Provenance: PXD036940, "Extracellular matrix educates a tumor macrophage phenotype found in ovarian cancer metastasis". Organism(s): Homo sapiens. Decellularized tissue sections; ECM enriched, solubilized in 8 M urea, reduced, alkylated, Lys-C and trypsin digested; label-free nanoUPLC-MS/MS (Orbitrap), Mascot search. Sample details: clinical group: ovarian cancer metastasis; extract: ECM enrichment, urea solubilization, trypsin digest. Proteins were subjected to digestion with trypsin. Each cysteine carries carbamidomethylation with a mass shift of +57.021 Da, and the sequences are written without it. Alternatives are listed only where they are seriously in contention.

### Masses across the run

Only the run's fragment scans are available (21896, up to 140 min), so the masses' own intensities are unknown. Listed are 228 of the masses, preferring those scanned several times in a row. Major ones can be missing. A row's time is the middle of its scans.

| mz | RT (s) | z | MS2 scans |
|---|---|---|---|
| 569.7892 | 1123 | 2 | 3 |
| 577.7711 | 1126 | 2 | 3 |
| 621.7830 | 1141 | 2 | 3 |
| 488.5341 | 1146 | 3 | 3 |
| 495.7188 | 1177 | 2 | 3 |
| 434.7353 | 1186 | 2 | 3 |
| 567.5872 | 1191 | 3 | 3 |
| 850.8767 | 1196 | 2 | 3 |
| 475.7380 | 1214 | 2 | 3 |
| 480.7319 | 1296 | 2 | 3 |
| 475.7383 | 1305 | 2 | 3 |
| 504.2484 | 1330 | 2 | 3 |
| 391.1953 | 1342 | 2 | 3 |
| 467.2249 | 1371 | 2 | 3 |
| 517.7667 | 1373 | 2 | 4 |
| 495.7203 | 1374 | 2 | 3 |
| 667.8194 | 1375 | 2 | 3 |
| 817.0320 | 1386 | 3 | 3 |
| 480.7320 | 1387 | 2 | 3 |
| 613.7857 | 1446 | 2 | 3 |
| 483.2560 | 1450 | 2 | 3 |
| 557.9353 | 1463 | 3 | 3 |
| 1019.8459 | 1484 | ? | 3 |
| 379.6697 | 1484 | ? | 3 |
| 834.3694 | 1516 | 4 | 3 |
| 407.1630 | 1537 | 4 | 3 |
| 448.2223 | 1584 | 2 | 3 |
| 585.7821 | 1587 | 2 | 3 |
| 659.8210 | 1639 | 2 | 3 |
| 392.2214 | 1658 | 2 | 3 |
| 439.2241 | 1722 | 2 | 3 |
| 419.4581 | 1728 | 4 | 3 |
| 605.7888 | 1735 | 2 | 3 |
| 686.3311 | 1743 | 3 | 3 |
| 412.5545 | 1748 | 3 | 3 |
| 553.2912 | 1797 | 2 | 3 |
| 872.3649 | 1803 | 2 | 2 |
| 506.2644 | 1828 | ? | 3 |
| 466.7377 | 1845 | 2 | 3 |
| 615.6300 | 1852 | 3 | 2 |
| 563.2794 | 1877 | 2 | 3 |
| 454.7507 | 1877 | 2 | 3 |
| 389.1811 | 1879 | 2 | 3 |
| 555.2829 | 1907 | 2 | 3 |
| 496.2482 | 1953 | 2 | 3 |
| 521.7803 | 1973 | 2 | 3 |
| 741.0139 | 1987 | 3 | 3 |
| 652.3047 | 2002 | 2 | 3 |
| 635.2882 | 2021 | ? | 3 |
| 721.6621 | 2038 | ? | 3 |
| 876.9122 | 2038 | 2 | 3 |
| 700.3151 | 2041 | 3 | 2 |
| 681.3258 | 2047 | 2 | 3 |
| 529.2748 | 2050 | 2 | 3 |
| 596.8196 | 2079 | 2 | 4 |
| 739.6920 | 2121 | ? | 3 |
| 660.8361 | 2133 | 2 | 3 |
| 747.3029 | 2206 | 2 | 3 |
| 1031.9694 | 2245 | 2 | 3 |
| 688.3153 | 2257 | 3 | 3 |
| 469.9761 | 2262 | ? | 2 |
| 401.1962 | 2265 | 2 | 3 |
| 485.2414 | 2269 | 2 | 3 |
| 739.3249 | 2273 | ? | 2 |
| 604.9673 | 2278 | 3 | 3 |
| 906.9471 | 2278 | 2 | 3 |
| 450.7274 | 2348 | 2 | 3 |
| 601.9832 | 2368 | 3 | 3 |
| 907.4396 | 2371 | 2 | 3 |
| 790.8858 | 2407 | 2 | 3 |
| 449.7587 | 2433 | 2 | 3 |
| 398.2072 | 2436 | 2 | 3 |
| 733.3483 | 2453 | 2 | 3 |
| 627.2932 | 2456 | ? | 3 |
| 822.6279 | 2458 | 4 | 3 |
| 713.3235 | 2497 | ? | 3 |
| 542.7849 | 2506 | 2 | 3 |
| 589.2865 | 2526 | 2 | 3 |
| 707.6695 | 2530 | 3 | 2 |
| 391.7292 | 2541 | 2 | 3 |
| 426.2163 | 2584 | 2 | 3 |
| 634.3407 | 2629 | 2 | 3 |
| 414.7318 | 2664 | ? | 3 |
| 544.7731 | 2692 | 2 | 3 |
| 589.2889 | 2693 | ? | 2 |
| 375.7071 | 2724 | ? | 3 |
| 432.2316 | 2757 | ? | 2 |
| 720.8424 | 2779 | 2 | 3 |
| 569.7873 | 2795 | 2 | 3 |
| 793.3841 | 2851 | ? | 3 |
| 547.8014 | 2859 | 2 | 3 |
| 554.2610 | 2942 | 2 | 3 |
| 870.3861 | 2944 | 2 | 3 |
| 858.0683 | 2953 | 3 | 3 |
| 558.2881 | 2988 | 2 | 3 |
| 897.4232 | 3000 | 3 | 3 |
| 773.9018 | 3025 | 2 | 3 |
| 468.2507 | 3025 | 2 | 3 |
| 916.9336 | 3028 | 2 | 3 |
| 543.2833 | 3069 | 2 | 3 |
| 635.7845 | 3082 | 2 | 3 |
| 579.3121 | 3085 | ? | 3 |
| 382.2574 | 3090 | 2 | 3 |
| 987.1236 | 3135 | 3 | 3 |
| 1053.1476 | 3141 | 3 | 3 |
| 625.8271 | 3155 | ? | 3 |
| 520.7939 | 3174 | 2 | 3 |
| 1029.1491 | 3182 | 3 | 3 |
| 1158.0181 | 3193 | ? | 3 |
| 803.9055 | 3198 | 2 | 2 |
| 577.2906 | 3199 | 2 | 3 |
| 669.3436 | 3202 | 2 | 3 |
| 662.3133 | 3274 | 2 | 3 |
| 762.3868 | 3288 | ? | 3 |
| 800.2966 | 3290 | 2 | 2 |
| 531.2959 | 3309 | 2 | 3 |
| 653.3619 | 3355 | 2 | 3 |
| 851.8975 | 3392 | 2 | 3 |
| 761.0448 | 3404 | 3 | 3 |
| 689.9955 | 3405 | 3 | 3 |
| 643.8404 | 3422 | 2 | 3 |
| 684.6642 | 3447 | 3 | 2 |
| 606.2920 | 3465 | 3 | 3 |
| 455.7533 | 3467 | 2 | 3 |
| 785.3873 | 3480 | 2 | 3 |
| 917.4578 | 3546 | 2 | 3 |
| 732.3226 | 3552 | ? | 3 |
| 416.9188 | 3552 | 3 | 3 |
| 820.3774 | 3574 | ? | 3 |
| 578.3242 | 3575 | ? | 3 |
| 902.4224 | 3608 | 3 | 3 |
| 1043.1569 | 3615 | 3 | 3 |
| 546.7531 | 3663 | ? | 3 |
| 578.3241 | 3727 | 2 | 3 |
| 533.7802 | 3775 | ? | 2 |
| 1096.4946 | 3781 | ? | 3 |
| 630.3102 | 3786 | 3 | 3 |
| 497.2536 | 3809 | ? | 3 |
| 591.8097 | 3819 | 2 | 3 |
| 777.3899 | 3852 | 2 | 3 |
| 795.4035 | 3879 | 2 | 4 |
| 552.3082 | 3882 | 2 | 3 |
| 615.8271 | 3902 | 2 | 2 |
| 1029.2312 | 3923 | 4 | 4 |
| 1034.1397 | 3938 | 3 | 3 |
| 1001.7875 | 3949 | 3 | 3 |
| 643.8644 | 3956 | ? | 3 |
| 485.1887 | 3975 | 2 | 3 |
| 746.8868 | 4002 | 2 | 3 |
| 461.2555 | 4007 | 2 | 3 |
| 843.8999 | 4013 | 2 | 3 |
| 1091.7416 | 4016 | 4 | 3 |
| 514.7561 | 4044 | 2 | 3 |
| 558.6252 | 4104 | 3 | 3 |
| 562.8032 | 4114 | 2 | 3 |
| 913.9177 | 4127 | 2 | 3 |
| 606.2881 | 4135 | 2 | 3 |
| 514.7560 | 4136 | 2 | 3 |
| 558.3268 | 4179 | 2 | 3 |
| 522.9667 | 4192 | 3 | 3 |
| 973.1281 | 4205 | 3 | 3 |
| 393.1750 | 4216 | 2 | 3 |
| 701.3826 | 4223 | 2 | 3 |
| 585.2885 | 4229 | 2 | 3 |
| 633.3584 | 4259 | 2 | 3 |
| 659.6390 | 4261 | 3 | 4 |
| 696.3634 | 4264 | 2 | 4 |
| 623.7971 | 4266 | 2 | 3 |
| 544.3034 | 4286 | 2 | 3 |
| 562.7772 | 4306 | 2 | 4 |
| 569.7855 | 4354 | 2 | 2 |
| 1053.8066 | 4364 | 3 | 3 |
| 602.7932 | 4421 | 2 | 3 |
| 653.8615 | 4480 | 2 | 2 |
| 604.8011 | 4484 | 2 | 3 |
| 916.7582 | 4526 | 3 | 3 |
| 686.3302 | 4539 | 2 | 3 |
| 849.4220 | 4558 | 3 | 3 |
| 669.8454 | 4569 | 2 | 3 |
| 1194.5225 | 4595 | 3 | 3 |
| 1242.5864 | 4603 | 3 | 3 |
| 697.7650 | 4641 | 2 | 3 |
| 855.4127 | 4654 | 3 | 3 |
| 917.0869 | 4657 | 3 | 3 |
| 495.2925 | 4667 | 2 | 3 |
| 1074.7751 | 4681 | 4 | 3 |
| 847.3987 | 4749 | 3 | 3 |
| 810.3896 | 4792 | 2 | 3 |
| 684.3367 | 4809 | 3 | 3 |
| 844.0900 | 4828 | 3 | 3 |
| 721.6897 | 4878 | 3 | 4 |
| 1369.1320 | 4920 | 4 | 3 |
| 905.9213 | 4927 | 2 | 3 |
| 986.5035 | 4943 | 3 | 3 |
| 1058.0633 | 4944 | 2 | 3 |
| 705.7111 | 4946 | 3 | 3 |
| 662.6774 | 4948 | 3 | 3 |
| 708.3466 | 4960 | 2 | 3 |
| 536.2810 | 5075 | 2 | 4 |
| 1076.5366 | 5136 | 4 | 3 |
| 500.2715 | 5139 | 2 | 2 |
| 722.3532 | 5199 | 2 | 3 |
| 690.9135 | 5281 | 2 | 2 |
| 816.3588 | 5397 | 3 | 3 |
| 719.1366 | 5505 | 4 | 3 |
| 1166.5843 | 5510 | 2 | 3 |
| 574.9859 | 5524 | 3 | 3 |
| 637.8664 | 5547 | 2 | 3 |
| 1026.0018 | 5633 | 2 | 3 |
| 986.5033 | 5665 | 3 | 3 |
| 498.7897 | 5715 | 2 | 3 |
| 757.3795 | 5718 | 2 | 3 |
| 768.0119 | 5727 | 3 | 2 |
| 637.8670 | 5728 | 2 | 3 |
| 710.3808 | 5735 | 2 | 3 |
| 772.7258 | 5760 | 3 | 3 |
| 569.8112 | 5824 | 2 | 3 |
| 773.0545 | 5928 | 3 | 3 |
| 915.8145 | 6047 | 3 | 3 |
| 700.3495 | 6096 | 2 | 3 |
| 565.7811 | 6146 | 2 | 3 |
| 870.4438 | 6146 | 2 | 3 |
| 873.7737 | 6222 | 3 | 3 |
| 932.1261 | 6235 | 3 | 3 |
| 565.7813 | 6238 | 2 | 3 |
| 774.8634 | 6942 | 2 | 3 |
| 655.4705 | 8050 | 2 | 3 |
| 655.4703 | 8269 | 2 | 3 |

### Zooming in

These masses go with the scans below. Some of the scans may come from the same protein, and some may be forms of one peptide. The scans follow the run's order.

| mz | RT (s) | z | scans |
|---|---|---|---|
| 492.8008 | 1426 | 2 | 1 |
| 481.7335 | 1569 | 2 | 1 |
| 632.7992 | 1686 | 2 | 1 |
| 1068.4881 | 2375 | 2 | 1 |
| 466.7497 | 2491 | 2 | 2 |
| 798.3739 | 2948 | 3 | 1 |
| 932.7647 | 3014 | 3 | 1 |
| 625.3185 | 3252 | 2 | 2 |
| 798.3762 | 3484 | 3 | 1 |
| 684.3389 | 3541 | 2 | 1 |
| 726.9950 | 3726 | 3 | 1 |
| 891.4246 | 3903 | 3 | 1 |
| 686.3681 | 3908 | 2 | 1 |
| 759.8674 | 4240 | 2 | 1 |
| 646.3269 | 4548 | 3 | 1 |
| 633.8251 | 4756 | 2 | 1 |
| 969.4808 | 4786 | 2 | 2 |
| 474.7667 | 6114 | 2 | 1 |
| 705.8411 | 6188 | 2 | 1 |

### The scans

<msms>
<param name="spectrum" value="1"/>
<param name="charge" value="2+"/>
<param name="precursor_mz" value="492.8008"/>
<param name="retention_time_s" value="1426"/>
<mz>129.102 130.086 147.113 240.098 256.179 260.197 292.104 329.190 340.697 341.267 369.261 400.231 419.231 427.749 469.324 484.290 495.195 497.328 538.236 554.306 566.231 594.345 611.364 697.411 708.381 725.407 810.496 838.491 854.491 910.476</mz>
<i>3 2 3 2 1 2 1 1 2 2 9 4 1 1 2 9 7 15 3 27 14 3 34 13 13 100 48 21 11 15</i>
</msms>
Top candidate: RVIQNNLK
Confidence in the match: confident
Protein: Nidogen-2 (NID2, Q14112)
Assigned peaks: 725.407 b6; 810.496 a7; 611.364 b5; 838.491 b7; 708.381 b6-NH3; 697.411 a6; 369.261 b3; 484.290 p-NH3 2+; 147.113 y1; 129.102 y1-H2O; 130.086 y1-NH3; 341.267 a3; 260.197 y2; 256.179 b2

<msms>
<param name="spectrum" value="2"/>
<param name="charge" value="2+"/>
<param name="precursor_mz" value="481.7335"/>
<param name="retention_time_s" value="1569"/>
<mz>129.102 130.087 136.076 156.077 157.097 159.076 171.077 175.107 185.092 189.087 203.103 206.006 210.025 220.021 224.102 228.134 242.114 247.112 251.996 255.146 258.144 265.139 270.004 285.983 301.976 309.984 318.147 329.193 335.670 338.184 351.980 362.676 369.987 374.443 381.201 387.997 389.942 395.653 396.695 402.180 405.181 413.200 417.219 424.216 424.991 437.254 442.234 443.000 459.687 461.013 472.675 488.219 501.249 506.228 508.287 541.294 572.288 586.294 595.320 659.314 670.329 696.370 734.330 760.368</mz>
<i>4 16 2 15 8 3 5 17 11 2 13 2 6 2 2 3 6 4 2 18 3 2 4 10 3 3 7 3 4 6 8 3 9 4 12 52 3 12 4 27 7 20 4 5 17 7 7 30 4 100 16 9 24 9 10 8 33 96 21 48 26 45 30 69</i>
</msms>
Top candidate: TTTSAVM(ox)VH
Confidence in the match: confident
Protein: Liver carboxylesterase 1 (CES1, P23141)
Assigned peaks: 760.368 y7; 659.314 y6; 696.370 y7-CH4SO; 572.288 y5; 402.180 y3; 501.249 y4; 595.320 y6-CH4SO; 255.146 y2; 175.107 a2; 156.077 y1; 203.103 b2; 185.092 b2-H2O; 508.287 y5-CH4SO; 318.147 AVM(ox) internal; 405.181 SAVM(ox) internal; 437.254 y4-CH4SO; 338.184 y3-CH4SO; 417.219 AVM(ox)V internal; 258.144 SAV internal

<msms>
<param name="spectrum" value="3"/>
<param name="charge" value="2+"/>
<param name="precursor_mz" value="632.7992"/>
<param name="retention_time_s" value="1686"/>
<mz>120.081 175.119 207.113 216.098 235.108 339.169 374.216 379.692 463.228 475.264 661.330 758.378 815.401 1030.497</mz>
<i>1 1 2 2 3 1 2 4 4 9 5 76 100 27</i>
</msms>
Top candidate: FSSQGPGETAQR
Confidence in the match: confident
Protein: Hormone-sensitive lipase (LIPE, Q05469)
Assigned peaks: 815.401 y8; 758.378 y7; 1030.497 y10; 475.264 y4; 661.330 y6; 463.228 y9-H2O 2+; 379.692 y7 2+; 235.108 b2; 207.113 a2; 374.216 y3; 216.098 SQ internal; 120.081 Imm-F; 175.119 y1

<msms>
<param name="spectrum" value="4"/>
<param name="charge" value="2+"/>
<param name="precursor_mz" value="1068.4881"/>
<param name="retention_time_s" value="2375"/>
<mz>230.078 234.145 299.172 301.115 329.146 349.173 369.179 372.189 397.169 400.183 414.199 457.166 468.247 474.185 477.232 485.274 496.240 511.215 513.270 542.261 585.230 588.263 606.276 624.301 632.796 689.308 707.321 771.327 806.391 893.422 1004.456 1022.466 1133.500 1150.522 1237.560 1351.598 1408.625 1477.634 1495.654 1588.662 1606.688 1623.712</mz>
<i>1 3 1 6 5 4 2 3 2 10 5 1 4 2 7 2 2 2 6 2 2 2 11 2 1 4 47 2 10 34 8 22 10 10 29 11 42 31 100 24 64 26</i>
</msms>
Top candidate: VDNALQSGNSQESVTEQDSK
Confidence in the match: confident
Protein: Immunoglobulin kappa light chain (P0DOX7) (or a close relative)
Assigned peaks: 1495.654 y14; 1606.688 y15-NH3; 707.321 y6; 1408.625 y13; 893.422 y8; 1477.634 y14-H2O; 1237.560 y11; 1623.712 y15; 1022.466 y9; 1351.598 y12; 606.276 y5; 806.391 y7; 1133.500 y10-NH3; 1150.522 y10; 400.183 b4; 1004.456 y9-H2O; 477.232 y4; 301.115 DNA internal; 513.270 b5; 414.199 DNAL internal; 329.146 b3; 689.308 y6-H2O; 349.173 y3; 372.189 a4; 234.145 y2; 588.263 y5-H2O; 624.301 b6-NH3; 485.274 a5; 474.185 TEQD internal; 496.240 b5-NH3; 299.172 NAL internal; 230.078 DN internal

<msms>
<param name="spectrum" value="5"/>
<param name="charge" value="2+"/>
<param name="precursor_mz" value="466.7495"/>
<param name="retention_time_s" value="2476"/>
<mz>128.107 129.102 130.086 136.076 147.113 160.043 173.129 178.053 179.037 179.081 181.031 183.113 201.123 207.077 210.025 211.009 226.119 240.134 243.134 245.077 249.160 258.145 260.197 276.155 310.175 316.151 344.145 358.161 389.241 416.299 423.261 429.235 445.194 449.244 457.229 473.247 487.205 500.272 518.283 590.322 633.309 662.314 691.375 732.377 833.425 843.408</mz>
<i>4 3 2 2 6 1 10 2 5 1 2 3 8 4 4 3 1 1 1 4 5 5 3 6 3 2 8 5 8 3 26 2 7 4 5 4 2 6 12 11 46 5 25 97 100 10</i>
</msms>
Top candidate: VTDEVLEK
Confidence in the match: confident
Protein: Huntingtin-interacting protein 1-related protein (HIP1R, O75146)
Assigned peaks: 833.425 y7; 732.377 y6; 173.129 a2; 201.123 b2; 389.241 y3; 344.145 DEV internal; 445.194 b4; 276.155 y2; 147.113 y1; 457.229 DEVL internal; 258.145 y2-H2O; 245.077 DE internal; 129.102 y1-H2O; 183.113 b2-H2O; 130.086 y1-NH3; 316.151 b3; 243.134 LE internal

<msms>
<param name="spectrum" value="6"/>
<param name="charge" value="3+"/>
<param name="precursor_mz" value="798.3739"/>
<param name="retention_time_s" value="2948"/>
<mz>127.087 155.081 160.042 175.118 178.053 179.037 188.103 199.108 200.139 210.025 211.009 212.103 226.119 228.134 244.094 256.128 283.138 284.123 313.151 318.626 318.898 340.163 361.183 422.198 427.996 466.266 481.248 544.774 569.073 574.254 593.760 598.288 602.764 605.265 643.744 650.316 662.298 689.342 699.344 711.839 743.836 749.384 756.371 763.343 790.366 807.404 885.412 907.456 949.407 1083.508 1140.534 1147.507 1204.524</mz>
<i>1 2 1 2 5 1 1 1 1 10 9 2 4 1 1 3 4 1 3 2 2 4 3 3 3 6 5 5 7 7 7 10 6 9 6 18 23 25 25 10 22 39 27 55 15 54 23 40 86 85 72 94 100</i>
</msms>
Top candidate: TGPP(ox)GP(ox)P(ox)GVVGPQGPTGETGPM(ox)GER
Confidence in the match: doubtful
Alternatives: TGPP(ox)GP(ox)P(ox)GVVGPQGPTGETGP(ox)MGER (doubtful)
These differ only in where the modification sits.
Protein: Collagen alpha-1(V) chain (COL5A1, P20908), if the peptide is right
Assigned peaks for the leading candidate: 1204.524 y12; 1147.507 y11; 949.407 y9; 1083.508 y11-CH4SO; 1140.534 y12-CH4SO; 763.343 y7; 907.456 b10; 699.344 y7-CH4SO; 885.412 y9-CH4SO; 662.298 y6; 743.836 y15 2+; 790.366 b9-H2O; 711.839 y15-CH4SO 2+; 605.265 y5; 593.760 y12-H2O 2+; 574.254 y11 2+; 602.764 y12 2+; 340.163 GPQG internal; 283.138 GPQ internal; 226.119 PQ internal; 361.183 y3; 256.128 b3; 313.151 GPTG internal; 155.081 GP internal; 175.118 y1; 284.123 P(ox)GP(ox) internal; 199.108 PT internal; 228.134 a3; 127.087 GP-CO internal

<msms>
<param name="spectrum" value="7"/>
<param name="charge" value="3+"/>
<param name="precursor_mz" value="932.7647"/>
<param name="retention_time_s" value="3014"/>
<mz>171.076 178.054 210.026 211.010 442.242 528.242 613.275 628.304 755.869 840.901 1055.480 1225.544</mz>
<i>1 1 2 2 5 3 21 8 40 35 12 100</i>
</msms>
Top candidate: GEQGPP(ox)GPTGPQGPIGQP(ox)GPSGADGEP(ox)GPR
Confidence in the match: doubtful
Protein: Collagen alpha-1(V) chain (COL5A1, P20908), if the peptide is right
Assigned peaks: 1225.544 y13; 613.275 y13 2+; 1055.480 y11; 628.304 y6; 442.242 y4; 528.242 y11 2+; 171.076 P(ox)G internal

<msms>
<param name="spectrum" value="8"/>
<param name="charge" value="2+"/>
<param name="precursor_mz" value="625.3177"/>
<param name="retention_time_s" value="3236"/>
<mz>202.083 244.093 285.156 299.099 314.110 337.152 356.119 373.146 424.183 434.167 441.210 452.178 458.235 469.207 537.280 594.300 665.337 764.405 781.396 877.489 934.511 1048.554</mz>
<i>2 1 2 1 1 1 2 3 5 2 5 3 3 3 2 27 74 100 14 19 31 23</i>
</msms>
Top candidate: SNNGLVAGFQSR
Confidence in the match: confident
Protein: Dermatopontin (DPT, Q07507)
Assigned peaks: 764.405 y7; 665.337 y6; 934.511 y9; 594.300 y5; 1048.554 y10; 877.489 y8; 469.207 b5-NH3; 373.146 b4; 356.119 b4-NH3; 537.280 y4; 202.083 b2; 285.156 NGL internal; 299.099 b3-NH3

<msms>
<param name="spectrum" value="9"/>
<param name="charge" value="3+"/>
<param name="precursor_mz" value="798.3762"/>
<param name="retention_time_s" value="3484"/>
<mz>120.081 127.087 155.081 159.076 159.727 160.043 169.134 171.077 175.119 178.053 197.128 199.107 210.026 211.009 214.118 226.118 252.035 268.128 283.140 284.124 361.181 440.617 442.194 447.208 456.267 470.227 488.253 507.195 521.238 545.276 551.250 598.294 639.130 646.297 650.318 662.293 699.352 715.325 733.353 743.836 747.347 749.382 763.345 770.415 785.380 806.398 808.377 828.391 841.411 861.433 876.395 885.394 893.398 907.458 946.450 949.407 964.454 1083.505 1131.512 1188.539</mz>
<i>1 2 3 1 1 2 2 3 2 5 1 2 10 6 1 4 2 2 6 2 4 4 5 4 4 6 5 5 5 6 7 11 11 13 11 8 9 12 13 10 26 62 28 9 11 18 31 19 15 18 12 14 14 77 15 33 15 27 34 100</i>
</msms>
Top candidate: TGP(ox)P(ox)GPP(ox)GVVGP(ox)QGPTGETGPMGER
Confidence in the match: leaning
Protein: Collagen alpha-1(V) chain (COL5A1, P20908), if the peptide is right
Assigned peaks: 1188.539 y12; 907.458 b10; 1131.512 y11; 808.377 b9; 747.347 y7; 946.450 b11-H2O; 646.297 y6; 715.325 y14 2+; 876.395 y8; 743.836 y15 2+; 551.250 P(ox)P(ox)GPP(ox)G internal; 283.140 QGP internal; 521.238 b6-H2O; 442.194 b5; 361.181 y3; 155.081 GP internal; 171.077 GP(ox) internal; 199.107 PT internal; 175.119 y1; 127.087 GP-CO internal; 284.124 GP(ox)P(ox) internal; 268.128 P(ox)GP internal; 159.076 b2

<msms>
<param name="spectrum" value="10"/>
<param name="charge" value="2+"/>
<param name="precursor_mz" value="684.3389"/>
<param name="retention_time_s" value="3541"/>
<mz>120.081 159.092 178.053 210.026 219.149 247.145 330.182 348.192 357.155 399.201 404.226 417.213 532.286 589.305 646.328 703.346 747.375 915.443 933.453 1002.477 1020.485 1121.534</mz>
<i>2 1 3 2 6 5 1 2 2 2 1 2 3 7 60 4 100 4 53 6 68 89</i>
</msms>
Top candidate: VFTSWTGGGAAASR
Confidence in the match: confident
Protein: Protease 1 (P15636, Achromobacter lyticus), a common contaminant
Assigned peaks: 747.375 y9; 1121.534 y12; 1020.485 y11; 646.328 y8; 933.453 y10; 589.305 y7; 219.149 a2; 1002.477 y11-H2O; 247.145 b2; 915.443 y10-H2O; 532.286 y6; 348.192 b3; 417.213 b4-H2O; 120.081 Imm-F; 330.182 b3-H2O; 404.226 y4; 159.092 Imm-W

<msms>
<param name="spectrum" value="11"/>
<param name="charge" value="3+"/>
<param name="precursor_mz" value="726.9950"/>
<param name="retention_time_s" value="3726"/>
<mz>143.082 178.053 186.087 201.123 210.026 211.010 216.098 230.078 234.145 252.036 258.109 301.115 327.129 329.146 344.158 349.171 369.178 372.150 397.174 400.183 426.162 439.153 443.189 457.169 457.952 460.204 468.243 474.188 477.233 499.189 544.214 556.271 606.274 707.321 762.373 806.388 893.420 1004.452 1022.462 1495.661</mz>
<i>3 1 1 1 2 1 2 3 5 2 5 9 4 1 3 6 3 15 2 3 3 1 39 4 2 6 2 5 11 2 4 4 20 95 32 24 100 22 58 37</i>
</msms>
Relative to scan 4, this peptide measures about 43.00 Da heavier. The peaks in common include that scan's y3, y4, y5, y6, y7, y8, y9 and y14. Moved by the same mass: scan 4's b3 to 372.150, b4 to 443.189, b5 to 556.271.
Top candidate: (carb)-VDNALQSGNSQESVTEQDSK
Confidence in the match: fairly confident
Protein: Immunoglobulin kappa light chain (P0DOX7) (or a close relative)
Assigned peaks: 893.420 y8; 707.321 y6; 1022.462 y9; 443.189 b4; 1495.661 y14; 806.388 y7; 1004.452 y9-H2O; 606.274 y5; 372.150 b3; 477.233 y4; 301.115 DNA internal; 460.204 y4-NH3; 349.171 y3; 258.109 b2; 234.145 y2; 556.271 b5; 426.162 b4-NH3; 143.082 b1; 344.158 a3; 230.078 DN internal; 216.098 QS internal; 201.123 VT internal; 186.087 NA internal

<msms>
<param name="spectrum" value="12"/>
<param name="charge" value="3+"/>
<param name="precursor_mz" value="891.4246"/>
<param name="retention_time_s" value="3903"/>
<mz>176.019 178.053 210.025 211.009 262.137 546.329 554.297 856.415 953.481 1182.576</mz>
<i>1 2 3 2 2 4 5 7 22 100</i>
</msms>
Top candidate: no peptide assigned

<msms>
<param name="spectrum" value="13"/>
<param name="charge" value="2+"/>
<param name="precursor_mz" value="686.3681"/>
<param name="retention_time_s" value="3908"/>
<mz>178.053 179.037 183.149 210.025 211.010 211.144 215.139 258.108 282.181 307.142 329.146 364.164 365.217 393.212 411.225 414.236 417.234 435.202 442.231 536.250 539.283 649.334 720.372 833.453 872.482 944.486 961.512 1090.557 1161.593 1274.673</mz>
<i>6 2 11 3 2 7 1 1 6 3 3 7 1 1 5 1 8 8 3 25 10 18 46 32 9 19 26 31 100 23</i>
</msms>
Top candidate: PLAEQIAITAGCK
Confidence in the match: confident
Protein: Liver carboxylesterase 1 (CES1, P23141)
Assigned peaks: 1161.593 y11; 720.372 y7; 833.453 y8; 1090.557 y10; 961.512 y9; 536.250 y5; 1274.673 y12; 944.486 y9-NH3; 649.334 y6; 183.149 a2; 539.283 b5; 417.234 y8 2+; 435.202 y4; 364.164 y3; 211.144 b2; 282.181 b3; 411.225 b4; 329.146 AEQ internal; 307.142 y2; 442.231 LAEQ internal; 393.212 b4-H2O; 215.139 IT internal; 258.108 EQ internal

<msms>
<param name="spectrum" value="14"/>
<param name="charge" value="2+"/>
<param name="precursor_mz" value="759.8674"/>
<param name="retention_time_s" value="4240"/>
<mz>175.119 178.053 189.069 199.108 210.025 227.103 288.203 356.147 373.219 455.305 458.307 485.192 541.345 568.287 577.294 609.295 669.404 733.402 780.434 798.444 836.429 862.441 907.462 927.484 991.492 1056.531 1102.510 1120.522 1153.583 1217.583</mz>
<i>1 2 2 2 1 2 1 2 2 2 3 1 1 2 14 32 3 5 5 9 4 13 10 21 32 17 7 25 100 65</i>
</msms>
Top candidate: MGIPEEEQM(ox)GLLR
Confidence in the match: confident
Protein: Myosin-9 (MYH9, P35579)
Assigned peaks: 1153.583 y10-CH4SO; 1217.583 y10; 609.295 y10 2+; 991.492 y8; 1120.522 y9; 927.484 y8-CH4SO; 1056.531 y9-CH4SO; 577.294 y10-CH4SO 2+; 862.441 y7; 798.444 y7-CH4SO; 1102.510 y9-H2O; 733.402 y6; 669.404 y6-CH4SO; 458.307 y4; 227.103 PE internal; 356.147 PEE internal; 199.108 PE-CO internal; 189.069 b2; 541.345 y5-CH4SO; 175.119 y1; 288.203 y2

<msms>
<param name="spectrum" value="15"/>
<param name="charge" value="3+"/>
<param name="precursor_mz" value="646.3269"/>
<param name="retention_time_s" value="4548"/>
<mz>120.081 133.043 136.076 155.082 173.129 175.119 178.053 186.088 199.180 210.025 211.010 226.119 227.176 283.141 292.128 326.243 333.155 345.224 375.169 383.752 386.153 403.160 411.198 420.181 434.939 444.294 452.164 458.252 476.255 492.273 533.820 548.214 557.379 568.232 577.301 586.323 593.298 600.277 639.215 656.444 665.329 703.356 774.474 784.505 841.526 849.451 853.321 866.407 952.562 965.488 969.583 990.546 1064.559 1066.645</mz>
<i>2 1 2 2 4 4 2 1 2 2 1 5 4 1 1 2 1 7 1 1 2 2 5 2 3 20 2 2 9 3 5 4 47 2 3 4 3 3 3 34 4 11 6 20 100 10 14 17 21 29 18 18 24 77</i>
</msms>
Top candidate: QGFSYQCPQGQVIVAVR
Confidence in the match: confident
Protein: Dermatopontin (DPT, Q07507)
Assigned peaks: 841.526 y8; 1066.645 y10; 557.379 y5; 656.444 y6; 952.562 y9-NH3; 784.505 y7; 444.294 y4; 969.583 y9; 853.321 b7-H2O; 345.224 y3; 533.820 y10 2+; 226.119 PQ internal; 411.198 PQGQ internal; 175.119 y1; 120.081 Imm-F; 136.076 Imm-Y; 420.181 b4; 403.160 b4-NH3; 292.128 YQ internal; 283.141 PQG internal; 333.155 b3; 133.043 Imm-C(cam); 186.088 b2

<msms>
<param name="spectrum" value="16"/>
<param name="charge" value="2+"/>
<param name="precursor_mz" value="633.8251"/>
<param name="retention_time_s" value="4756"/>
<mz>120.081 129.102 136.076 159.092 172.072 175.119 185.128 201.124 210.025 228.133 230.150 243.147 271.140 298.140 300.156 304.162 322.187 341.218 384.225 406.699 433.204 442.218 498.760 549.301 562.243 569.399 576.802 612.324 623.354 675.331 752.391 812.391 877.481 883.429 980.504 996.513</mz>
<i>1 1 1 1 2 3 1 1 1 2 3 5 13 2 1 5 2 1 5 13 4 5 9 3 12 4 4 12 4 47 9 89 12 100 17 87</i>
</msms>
Top candidate: (carb)-AGVLAHLEEER
Confidence in the match: fairly confident
Protein: Myosin-9 (MYH9, P35579) (or a close relative)
Assigned peaks: 883.429 y7; 812.391 y6; 996.513 y8; 675.331 y5; 406.699 y6 2+; 271.140 b3; 562.243 y4; 498.760 y8 2+; 304.162 y2; 442.218 y7 2+; 243.147 a3; 384.225 b4; 576.802 y10 2+; 433.204 y3; 175.119 y1; 172.072 b2; 322.187 LAH internal; 341.218 GVLA internal; 185.128 LA internal

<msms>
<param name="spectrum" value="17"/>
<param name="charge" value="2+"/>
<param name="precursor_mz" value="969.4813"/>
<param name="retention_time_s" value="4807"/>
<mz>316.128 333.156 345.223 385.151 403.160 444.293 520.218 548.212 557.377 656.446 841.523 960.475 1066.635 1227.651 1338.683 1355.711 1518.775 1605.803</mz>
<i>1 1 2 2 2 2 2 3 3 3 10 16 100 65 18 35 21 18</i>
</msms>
Compared with scan 15, this peptide measures about 0.99 Da heavier. Shared peaks include scan 15's b3, y3, y4, y5, y6 and y8.
Top candidate: QGFSYQCPQ(deam)GQVIVAVR
Confidence in the match: leaning
Alternatives: QGFSYQ(deam)CPQGQVIVAVR (doubtful)
These differ only in where the modification sits.
Protein: Dermatopontin (DPT, Q07507)
Assigned peaks for the leading candidate: 1227.651 y11; 1355.711 y12; 1518.775 y13; 1605.803 y14; 1338.683 y12-NH3; 960.475 p-H2O 2+; 841.523 y8; 557.377 y5; 656.446 y6; 345.223 y3; 444.293 y4; 403.160 b4-NH3; 316.128 b3-NH3; 333.156 b3

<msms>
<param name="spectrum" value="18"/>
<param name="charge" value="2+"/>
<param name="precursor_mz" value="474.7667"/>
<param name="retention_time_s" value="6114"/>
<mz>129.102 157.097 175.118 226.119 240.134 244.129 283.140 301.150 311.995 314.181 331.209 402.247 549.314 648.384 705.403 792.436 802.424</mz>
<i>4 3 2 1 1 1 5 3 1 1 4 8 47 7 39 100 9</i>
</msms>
Top candidate: (carb)-LSGVFAGVR
Confidence in the match: fairly confident
Protein: Hormone-sensitive lipase (LIPE, Q05469)
Assigned peaks: 792.436 y8; 549.314 y5; 705.403 y7; 402.247 y4; 648.384 y6; 283.140 b3-H2O; 129.102 a1; 331.209 y3; 157.097 b1; 301.150 b3; 175.118 y1; 226.119 b2-H2O; 314.181 y3-NH3; 244.129 b2

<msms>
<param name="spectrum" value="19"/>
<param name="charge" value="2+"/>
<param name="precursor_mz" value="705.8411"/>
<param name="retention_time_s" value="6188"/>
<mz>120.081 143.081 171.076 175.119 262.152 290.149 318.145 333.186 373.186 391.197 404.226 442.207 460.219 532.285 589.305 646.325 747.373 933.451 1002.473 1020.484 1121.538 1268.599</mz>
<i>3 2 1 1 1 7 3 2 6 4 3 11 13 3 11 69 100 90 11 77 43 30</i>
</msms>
Against scan 10, this peptide measures about 43.00 Da heavier. Recurring here: scan 10's y4, y6, y7, y8, y9, y10, y11 and y12. Moved by the same mass: scan 10's b2 to 290.149, b3 to 391.197.
Top candidate: (carb)-VFTSWTGGGAAASR
Confidence in the match: fairly confident
Protein: Protease 1 (P15636, Achromobacter lyticus), a common contaminant
Assigned peaks: 747.373 y9; 933.451 y10; 1020.484 y11; 646.325 y8; 1121.538 y12; 1268.599 y13; 460.219 b4-H2O; 1002.473 y11-H2O; 589.305 y7; 290.149 b2; 373.186 b3-H2O; 391.197 b3; 120.081 Imm-F; 532.285 y6; 404.226 y4; 143.081 b1; 333.186 y3; 175.119 y1; 262.152 y2

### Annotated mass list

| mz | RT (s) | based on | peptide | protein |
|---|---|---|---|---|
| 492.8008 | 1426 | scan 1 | RVIQNNLK | NID2 |
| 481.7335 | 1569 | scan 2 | TTTSAVM(ox)VH | CES1 |
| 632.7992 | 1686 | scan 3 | FSSQGPGETAQR | LIPE |
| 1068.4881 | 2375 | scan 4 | VDNALQSGNSQESVTEQDSK | Immunoglobulin kappa light chain (P0DOX7) (or a close relative) |
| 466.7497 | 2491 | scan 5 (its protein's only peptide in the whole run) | VTDEVLEK | HIP1R (rests on one peptide) |
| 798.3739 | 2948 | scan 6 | TGPP(ox)GP(ox)P(ox)GVVGPQGPTGETGPM(ox)GER (only a guess) | COL5A1, if the peptide is right |
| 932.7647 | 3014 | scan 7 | GEQGPP(ox)GPTGPQGPIGQP(ox)GPSGADGEP(ox)GPR (only a guess) | COL5A1, if the peptide is right |
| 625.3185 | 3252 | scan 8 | SNNGLVAGFQSR | DPT |
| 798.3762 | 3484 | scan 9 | TGP(ox)P(ox)GPP(ox)GVVGP(ox)QGPTGETGPMGER (uncertain) | COL5A1, if the peptide is right |
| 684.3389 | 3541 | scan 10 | VFTSWTGGGAAASR | Protease 1 (P15636) of Achromobacter lyticus, a contaminant |
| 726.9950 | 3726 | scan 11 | (carb)-VDNALQSGNSQESVTEQDSK | Immunoglobulin kappa light chain (P0DOX7) (or a close relative) |
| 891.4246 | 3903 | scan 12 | not assigned | - |
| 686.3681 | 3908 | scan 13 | PLAEQIAITAGCK | CES1 |
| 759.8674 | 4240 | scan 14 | MGIPEEEQM(ox)GLLR | MYH9 |
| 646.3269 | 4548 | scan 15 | QGFSYQCPQGQVIVAVR | DPT |
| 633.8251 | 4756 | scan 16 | (carb)-AGVLAHLEEER | MYH9 (or a close relative) |
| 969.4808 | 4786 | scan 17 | QGFSYQCPQ(deam)GQVIVAVR (site uncertain) | DPT |
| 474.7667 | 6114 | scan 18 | (carb)-LSGVFAGVR | LIPE |
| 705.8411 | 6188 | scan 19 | (carb)-VFTSWTGGGAAASR | Protease 1 (P15636) of Achromobacter lyticus, a contaminant |

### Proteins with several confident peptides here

- Scans 2 and 13: 2 peptides of Liver carboxylesterase 1 (CES1, P23141). These scans cover residues 263-284 of its 567 residues.
- Scans 3 and 18: 2 peptides of Hormone-sensitive lipase (LIPE, Q05469). These scans cover residues 322-342 of its 1076 residues.
- Scans 8, 15 and 17: 2 peptides of Dermatopontin (DPT, Q07507). These scans cover residues 44-60 and 107-118 of its 201 residues.
- Scans 14 and 16: 2 peptides of Myosin-9 (MYH9, P35579). These scans cover residues 329-341 and 765-775 of its 1960 residues. 1 of the peptides could also come from a close relative.